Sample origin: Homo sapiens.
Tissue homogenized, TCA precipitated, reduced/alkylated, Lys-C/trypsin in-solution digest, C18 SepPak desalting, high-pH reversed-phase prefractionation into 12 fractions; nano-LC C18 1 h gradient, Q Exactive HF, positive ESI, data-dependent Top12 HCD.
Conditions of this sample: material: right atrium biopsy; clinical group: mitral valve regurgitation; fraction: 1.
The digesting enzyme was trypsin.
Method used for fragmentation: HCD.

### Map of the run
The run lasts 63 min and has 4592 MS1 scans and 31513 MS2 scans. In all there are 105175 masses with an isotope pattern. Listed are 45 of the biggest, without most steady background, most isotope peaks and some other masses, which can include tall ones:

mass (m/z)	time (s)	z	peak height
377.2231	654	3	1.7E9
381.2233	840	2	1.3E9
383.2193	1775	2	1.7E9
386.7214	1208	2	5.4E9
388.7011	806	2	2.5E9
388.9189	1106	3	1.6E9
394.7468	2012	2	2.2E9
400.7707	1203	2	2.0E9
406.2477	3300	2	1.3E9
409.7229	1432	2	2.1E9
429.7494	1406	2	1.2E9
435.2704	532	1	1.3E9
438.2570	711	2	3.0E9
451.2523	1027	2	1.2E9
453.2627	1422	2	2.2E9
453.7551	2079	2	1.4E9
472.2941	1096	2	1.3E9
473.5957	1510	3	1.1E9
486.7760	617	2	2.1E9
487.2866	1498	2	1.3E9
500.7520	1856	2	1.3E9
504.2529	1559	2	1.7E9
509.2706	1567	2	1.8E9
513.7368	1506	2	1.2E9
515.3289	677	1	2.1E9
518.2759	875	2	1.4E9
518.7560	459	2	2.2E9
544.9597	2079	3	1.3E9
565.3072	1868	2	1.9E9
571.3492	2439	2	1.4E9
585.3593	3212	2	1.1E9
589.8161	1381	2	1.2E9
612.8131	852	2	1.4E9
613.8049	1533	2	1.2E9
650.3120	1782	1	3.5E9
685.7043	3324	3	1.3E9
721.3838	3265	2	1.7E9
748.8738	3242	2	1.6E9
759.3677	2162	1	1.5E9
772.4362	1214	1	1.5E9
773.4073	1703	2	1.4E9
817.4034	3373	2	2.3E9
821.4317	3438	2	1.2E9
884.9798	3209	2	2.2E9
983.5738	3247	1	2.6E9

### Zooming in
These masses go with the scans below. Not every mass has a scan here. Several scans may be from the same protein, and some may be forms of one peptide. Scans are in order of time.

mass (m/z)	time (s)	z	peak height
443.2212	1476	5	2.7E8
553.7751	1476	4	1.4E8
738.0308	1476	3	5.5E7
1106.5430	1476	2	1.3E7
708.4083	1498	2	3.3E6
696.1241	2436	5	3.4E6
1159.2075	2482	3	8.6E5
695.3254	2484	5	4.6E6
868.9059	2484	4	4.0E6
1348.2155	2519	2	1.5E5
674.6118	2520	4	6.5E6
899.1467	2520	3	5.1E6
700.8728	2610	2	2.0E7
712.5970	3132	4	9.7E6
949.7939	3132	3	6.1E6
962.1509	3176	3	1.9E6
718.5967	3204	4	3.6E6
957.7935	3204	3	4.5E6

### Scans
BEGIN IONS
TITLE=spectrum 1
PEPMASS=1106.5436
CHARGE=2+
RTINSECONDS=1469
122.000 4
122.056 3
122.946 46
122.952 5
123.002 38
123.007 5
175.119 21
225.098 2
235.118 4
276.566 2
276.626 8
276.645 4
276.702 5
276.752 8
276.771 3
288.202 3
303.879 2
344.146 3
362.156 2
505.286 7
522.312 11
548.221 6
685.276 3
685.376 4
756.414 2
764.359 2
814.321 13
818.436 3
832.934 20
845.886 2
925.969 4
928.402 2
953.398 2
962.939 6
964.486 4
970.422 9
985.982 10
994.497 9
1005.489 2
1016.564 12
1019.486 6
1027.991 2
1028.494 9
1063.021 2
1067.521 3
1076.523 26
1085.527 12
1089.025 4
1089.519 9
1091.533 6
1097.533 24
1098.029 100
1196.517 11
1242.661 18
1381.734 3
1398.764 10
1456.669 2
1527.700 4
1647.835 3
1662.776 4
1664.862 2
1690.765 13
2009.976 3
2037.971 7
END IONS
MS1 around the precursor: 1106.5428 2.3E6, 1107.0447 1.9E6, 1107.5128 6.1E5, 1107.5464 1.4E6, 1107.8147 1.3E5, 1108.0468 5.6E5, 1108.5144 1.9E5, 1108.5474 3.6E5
Possible peptides:
  SHHGEHERPEFIAYPHLR | 99%
From: Cytochrome c oxidase subunit 6A1, mitochondrial (COX6A1, P12074)
Interpreted peaks:
mz,ion
175.12,y1
225.10,b2
235.12,internal PH
288.20,y2
344.15,b3-H2O
362.16,b3
505.29,y4-NH3
522.31,y4
548.22,b5
685.28,b6
685.38,y5
756.41,y6
764.36,b13++
814.32,b7
832.93,y13++
845.89,b14++
925.97,y15++
953.40,b8-NH3
962.94,b16++
970.42,b8
985.98,y16-NH3++
994.50,y16++
1016.56,y8
1019.49,b17++
1063.02,y17++
1097.53,p-H2O++
1098.03,p-NH3++
1196.52,b10
1242.66,y10
1381.73,y11-NH3
1398.76,y11
1456.67,b12
1527.70,b13
1647.84,y13-NH3
1662.78,a14
1664.86,y13
1690.77,b14
2009.98,a17
2037.97,b17

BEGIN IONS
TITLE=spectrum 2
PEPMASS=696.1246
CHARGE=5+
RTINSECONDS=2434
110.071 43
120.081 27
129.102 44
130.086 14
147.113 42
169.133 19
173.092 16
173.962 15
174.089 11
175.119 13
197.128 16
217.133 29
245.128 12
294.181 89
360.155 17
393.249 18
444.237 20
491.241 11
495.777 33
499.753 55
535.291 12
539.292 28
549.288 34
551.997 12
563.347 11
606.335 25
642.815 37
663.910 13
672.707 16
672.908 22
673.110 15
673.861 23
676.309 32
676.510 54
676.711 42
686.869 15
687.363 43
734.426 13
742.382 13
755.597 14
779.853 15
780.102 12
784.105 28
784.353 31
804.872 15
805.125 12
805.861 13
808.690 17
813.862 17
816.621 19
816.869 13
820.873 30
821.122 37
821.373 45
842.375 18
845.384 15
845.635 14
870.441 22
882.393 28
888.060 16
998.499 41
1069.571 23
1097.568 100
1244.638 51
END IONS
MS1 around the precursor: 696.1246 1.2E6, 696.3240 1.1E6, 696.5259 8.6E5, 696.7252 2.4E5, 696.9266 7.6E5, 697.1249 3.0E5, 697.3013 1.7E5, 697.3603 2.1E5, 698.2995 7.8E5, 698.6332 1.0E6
Possible peptides:
  VPFDAATLHTSTAMAAQHGM(ox)DDDGTGQKQIW(kyn)R | 35%
From: Gelsolin (GSN, P06396), if the peptide is right
Interpreted peaks:
mz,ion
110.07,imm(H)
120.08,imm(F)
169.13,a2
175.12,y1
197.13,b2
539.29,y9++
606.34,y4
676.31,y31^5
676.51,y31^5 iso1
676.71,y31^5 iso2
734.43,y5
808.69,y22+++
813.86,y14++
842.38,y23+++
882.39,y15++
888.06,y24+++

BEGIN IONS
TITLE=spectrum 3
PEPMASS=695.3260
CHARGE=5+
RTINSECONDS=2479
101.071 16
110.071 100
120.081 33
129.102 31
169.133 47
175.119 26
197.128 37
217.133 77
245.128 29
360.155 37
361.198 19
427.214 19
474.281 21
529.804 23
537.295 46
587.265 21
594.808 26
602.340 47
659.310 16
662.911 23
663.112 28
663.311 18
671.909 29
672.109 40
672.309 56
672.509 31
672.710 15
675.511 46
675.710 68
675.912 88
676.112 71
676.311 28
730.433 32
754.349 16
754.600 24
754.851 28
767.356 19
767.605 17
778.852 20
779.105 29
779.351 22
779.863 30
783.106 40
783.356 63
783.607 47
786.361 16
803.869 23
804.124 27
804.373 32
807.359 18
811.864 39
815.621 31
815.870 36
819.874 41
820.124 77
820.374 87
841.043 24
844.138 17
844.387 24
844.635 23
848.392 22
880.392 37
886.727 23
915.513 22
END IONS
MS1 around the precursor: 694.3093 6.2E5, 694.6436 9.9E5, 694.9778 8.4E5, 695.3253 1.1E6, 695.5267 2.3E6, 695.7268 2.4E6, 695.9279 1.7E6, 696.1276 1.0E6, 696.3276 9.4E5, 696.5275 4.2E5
Possible peptides:
  VPFDAATLHTSTAMAAQHGM(ox)DDDGTGQKQIWR | 85%
From: Gelsolin (GSN, P06396)
Interpreted peaks:
mz,ion
101.07,imm(Q)
110.07,imm(H)
120.08,imm(F)
169.13,a2
175.12,y1
197.13,b2
360.16,internal PFD
361.20,y2
474.28,y3
537.30,y9++
587.27,y15+++
594.81,y10++
602.34,y4
675.51,y31^5
675.71,y31^5 iso1
675.91,y31^5 iso2
676.11,y31^5 iso3
730.43,y5
779.86,y14-CH4SO++
783.36,y13++
807.36,y22+++
811.86,y14++
841.04,y23+++
848.39,y15-CH4SO++
880.39,y15++
886.73,y24+++
915.51,y7

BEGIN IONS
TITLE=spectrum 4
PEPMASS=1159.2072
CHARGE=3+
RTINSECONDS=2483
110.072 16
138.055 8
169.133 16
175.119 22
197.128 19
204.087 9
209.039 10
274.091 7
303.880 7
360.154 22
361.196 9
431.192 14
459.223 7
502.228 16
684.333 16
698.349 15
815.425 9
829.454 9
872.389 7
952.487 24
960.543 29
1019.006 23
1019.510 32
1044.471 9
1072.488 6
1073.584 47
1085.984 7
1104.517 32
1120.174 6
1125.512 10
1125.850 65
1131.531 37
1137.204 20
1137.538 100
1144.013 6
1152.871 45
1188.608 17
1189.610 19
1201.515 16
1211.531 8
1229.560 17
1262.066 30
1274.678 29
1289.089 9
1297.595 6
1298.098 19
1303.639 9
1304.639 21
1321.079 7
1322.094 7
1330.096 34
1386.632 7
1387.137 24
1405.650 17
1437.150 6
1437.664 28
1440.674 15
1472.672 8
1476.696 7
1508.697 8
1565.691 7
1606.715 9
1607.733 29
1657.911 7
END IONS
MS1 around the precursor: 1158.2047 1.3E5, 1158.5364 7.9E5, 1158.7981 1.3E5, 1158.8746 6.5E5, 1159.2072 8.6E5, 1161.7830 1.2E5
Possible peptides:
  VPFDAATLHTSTAM(ox)AAQ(deam)HGMDDDGTGQKQIWR at M+2 | 90%
From: Gelsolin (GSN, P06396)
Interpreted peaks:
mz,ion
110.07,imm(H)
169.13,a2
175.12,y1
197.13,b2
360.15,internal PFD
361.20,y2
431.19,internal PFDA
459.22,b4
502.23,internal PFDAA
684.33,b7-H2O
815.43,b8
872.39,y15++
952.49,b9
1072.49,y19-H2O++
1073.58,y9
1085.98,b21++
1125.51,y31+++
1125.85,y31+++ iso1
1137.20,p-CH4SO+++
1137.54,p-CH4SO+++ iso1
1152.87,p-NH3+++
1188.61,y10
1189.61,y10 iso1
1303.64,y11
1304.64,y11 iso1
1321.08,y24-H2O++
1330.10,y24++
1386.63,y25++
1387.14,y25++ iso1
1437.15,y26++
1440.67,y27-CH4SO++
1472.67,y27++
1565.69,y29++
1606.72,y14

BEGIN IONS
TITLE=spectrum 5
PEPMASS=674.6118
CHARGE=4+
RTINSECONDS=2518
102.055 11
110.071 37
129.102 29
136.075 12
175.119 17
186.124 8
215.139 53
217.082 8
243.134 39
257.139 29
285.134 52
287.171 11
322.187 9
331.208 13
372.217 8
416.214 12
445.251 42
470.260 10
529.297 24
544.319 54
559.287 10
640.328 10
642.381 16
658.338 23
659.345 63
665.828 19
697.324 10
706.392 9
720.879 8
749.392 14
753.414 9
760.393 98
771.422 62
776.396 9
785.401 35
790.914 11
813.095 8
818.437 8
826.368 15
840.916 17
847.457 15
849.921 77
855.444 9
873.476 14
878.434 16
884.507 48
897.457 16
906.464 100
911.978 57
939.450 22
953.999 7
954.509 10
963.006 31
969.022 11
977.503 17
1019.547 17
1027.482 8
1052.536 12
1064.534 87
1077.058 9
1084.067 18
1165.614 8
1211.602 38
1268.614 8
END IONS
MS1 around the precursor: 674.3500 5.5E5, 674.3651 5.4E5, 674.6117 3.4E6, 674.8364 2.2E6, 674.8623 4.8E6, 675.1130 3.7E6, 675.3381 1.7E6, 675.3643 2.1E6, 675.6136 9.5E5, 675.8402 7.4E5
Possible peptides:
  LETGKEIIIEERPGQELTDVNGVR | 99%
From: Methylthioribose-1-phosphate isomerase (MRI1, Q9BV20)
Interpreted peaks:
mz,ion
102.06,imm(E)
175.12,y1
186.12,internal GK
215.14,a2
217.08,internal TD
243.13,b2
287.17,internal TGK
331.21,y3
416.21,internal ETGK
445.25,y4
529.30,b5
544.32,y5
640.33,b6-H2O
658.34,b6
659.35,y6
706.39,b12++
720.88,y13++
753.41,b7-H2O
760.39,y7
771.42,b7
776.40,y14-H2O++
785.40,y14++
818.44,y22+++
840.92,y15-H2O++
847.46,b15++
849.92,y15++
873.48,y8
884.51,b8
897.46,y16-H2O++
906.46,y16++
911.98,b16++
954.00,y17-H2O++
954.51,y17-H2O++ iso1
963.01,y17++
1019.55,y18++
1084.07,y19++
Likely also present: HFSVEGQLEFR (2+, m/z 674.83): b2 285.13, y2 322.19, y6 749.39, y7 878.43, y8 977.50, b9 1027.48, y9 1064.53, y10 1211.60

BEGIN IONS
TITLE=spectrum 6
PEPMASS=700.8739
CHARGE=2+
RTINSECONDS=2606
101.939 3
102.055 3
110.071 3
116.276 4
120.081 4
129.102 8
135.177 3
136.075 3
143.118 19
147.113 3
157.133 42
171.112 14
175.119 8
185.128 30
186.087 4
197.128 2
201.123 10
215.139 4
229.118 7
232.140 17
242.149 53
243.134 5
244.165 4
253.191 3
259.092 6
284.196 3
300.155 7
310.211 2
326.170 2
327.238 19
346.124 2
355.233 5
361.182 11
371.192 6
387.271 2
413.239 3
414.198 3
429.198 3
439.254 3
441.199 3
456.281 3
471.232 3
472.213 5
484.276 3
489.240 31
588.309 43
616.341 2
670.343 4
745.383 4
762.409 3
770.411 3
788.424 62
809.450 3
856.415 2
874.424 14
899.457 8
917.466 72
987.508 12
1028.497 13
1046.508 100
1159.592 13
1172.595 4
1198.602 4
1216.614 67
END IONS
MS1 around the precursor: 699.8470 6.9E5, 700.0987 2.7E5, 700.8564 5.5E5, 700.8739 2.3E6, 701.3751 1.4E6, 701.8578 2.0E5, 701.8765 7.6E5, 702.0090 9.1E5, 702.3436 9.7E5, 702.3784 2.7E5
Possible peptides:
  ALGLEESLVQEGR | 99%
From: Microtubule-associated protein 1A (MAP1A, P78559)
Interpreted peaks:
mz,ion
102.06,imm(E)
143.12,internal LG-CO
157.13,a2
171.11,internal LG
175.12,y1
185.13,b2
201.12,internal SL
215.14,internal LE-CO
232.14,y2
242.15,b3
243.13,internal LE
259.09,internal EE
284.20,internal LGL
300.16,internal GLE
327.24,a4
346.12,internal EES
355.23,b4
361.18,y3
413.24,internal LGLE
414.20,internal VQEG
429.20,internal GLEE
456.28,a5
471.23,y4-H2O
472.21,y4-NH3
484.28,b5
489.24,y4
588.31,y5
770.41,y7-H2O
788.42,y7
899.46,y8-H2O
917.47,y8
1028.50,y9-H2O
1046.51,y9
1159.59,y10
1198.60,y11-H2O
1216.61,y11

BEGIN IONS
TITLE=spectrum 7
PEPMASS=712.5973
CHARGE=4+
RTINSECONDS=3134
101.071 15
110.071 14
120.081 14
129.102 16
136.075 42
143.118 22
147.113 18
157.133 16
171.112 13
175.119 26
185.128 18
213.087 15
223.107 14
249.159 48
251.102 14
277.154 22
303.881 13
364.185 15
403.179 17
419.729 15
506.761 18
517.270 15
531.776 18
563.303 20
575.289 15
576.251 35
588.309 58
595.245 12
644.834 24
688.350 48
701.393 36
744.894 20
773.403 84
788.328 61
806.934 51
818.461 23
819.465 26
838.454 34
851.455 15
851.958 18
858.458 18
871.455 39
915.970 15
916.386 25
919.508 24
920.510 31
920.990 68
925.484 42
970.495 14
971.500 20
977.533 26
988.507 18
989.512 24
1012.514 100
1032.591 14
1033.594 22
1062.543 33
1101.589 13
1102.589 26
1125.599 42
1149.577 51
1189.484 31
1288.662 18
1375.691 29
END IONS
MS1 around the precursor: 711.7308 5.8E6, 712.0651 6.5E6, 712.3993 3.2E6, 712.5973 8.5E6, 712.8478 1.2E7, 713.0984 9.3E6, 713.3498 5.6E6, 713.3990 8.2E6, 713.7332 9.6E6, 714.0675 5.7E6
Possible peptides:
  NW(kyn)RDPDQTDGLGLSYLSSHIANVER | 85%
From: Gelsolin (GSN, P06396)
Interpreted peaks:
mz,ion
101.07,imm(Q)
110.07,imm(H)
136.08,imm(Y)
143.12,internal GL-CO
157.13,internal IA-CO
171.11,internal GL
175.12,y1
185.13,internal IA
213.09,internal DP
223.11,internal SY-CO
249.16,internal YL-CO
251.10,internal SY
277.15,internal YL
364.19,internal LSY
419.73,y7++
506.76,y9++
517.27,y4
563.30,y10++
576.25,b4
588.31,y5
595.25,b10++
644.83,y11++
688.35,y12++
701.39,y6
744.89,y13++
773.40,y14++
788.33,b6
838.45,y7
858.46,y16++
915.97,y17++
916.39,b7
925.48,y8
1012.51,y9
1125.60,y10
1189.48,b10
1288.66,y11
1375.69,y12

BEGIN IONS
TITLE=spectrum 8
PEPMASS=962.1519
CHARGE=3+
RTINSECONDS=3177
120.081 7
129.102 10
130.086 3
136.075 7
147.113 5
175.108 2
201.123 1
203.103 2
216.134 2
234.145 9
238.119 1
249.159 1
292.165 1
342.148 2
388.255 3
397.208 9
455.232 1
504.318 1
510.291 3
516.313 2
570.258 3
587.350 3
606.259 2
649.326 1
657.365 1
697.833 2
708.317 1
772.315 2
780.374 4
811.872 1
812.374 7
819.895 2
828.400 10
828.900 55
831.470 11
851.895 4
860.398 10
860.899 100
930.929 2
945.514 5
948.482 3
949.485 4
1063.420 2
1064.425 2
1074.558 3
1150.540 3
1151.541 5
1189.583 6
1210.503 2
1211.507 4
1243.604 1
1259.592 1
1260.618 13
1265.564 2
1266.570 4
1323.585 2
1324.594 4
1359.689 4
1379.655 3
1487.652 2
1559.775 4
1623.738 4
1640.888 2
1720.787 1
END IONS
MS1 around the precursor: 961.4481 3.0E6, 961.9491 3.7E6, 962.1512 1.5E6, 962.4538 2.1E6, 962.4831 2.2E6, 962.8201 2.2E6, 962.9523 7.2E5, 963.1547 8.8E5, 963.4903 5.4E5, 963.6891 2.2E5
Possible peptides:
  LYKVSN(deam)GAGTM(ox)SVSLVADENPFAQGALK | 75%
From: Gelsolin (GSN, P06396), if the peptide is right
Interpreted peaks:
mz,ion
120.08,imm(F)
129.10,y1-H2O
130.09,y1-NH3
136.08,imm(Y)
147.11,y1
249.16,a2
388.26,y4
504.32,b4
516.31,y5
587.35,y6
697.83,b14-H2O++
831.47,y8
945.51,y9
1074.56,y10
1189.58,y11
1243.60,y12-NH3
1260.62,y12
1359.69,y13

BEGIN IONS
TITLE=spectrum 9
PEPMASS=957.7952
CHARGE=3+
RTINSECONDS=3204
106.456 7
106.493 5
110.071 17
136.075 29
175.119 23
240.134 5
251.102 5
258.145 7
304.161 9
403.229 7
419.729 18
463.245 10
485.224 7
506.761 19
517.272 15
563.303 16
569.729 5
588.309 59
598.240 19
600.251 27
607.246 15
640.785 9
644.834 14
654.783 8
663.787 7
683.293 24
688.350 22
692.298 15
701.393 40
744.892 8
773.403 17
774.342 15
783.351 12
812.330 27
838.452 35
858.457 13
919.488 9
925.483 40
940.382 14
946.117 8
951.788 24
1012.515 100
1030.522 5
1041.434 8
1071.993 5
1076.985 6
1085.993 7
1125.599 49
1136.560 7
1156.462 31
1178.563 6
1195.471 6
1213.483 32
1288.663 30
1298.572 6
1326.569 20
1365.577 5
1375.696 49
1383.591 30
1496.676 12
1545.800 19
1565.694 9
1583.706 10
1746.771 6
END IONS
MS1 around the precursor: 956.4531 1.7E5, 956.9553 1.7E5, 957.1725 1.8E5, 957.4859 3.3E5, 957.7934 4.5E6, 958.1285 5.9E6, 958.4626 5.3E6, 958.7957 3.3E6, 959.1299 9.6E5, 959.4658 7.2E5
Against scan 7, this peptide measures about 24.00 Da heavier. Recurring here: scan 7's y10++, y11, y11++, y12, y12++, y13++, y14++ and y16++. Shifted by that mass, divided by the ion's charge: that scan's b4 to 600.25, b6 to 812.33, b7 to 940.38, b10 to 1213.48, b10++ to 607.25.
Possible peptides:
  (fo)-NWRDPDQTDGLGLSYLSSHIANVER | 85%
From: Gelsolin (GSN, P06396)
Interpreted peaks:
mz,ion
110.07,imm(H)
136.08,imm(Y)
175.12,y1
240.13,internal GLS-H2O
251.10,internal SY
258.15,internal GLS
304.16,y2
403.23,y3
419.73,y7++
463.25,y8++
485.22,b3
506.76,y9++
517.27,y4
563.30,y10++
569.73,b9-H2O++
588.31,y5
598.24,b10-H2O++
600.25,b4
607.25,b10++
644.83,y11++
654.78,b11-H2O++
663.79,b11++
683.29,b12-H2O++
688.35,y12++
692.30,b12++
701.39,y6
744.89,y13++
773.40,y14++
783.35,b14-H2O++
812.33,b6
838.45,y7
858.46,y16++
925.48,y8
940.38,b7
951.79,p-H2O+++
1012.52,y9
1030.52,y19++
1041.43,b8
1076.99,b19-H2O++
1085.99,b19++
1125.60,y10
1136.56,y21++
1156.46,b9
1195.47,b10-H2O
1213.48,b10
1288.66,y11
1298.57,a11
1326.57,b11
1365.58,b12-H2O
1375.70,y12
1383.59,b12
1496.68,b13
1545.80,y14
1565.69,b14-H2O
1583.71,b14
1746.77,b15

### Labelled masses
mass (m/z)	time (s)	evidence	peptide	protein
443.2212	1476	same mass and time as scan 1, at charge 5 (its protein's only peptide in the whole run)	SHHGEHERPEFIAYPHLR	COX6A1 (rests on one peptide)
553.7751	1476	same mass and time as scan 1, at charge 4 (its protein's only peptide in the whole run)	SHHGEHERPEFIAYPHLR	COX6A1 (rests on one peptide)
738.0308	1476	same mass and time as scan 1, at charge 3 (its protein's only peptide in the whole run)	SHHGEHERPEFIAYPHLR	COX6A1 (rests on one peptide)
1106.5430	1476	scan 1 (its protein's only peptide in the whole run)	SHHGEHERPEFIAYPHLR	COX6A1 (rests on one peptide)
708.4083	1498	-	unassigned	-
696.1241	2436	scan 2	VPFDAATLHTSTAMAAQHGM(ox)DDDGTGQKQIW(kyn)R (only a guess)	GSN, if the peptide is right
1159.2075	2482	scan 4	VPFDAATLHTSTAM(ox)AAQ(deam)HGMDDDGTGQKQIWR at M+2	GSN
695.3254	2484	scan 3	VPFDAATLHTSTAMAAQHGM(ox)DDDGTGQKQIWR	GSN
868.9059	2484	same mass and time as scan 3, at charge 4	VPFDAATLHTSTAMAAQHGM(ox)DDDGTGQKQIWR	GSN
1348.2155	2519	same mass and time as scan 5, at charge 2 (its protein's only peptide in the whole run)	LETGKEIIIEERPGQELTDVNGVR	MRI1 (rests on one peptide)
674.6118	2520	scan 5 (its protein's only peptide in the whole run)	LETGKEIIIEERPGQELTDVNGVR	MRI1 (rests on one peptide)
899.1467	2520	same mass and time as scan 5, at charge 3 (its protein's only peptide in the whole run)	LETGKEIIIEERPGQELTDVNGVR	MRI1 (rests on one peptide)
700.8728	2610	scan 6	ALGLEESLVQEGR	MAP1A
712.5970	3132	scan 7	NW(kyn)RDPDQTDGLGLSYLSSHIANVER	GSN
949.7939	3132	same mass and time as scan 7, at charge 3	NW(kyn)RDPDQTDGLGLSYLSSHIANVER	GSN
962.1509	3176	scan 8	LYKVSN(deam)GAGTM(ox)SVSLVADENPFAQGALK (uncertain)	GSN, if the peptide is right
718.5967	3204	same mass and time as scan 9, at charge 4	(fo)-NWRDPDQTDGLGLSYLSSHIANVER	GSN
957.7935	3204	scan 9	(fo)-NWRDPDQTDGLGLSYLSSHIANVER	GSN

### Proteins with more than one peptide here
- Scans 3, 4, 7 and 9: 2 peptides of Gelsolin (GSN, P06396). These scans cover residues 395-451 of its 782 residues. Scans 2 and 8 may belong here too.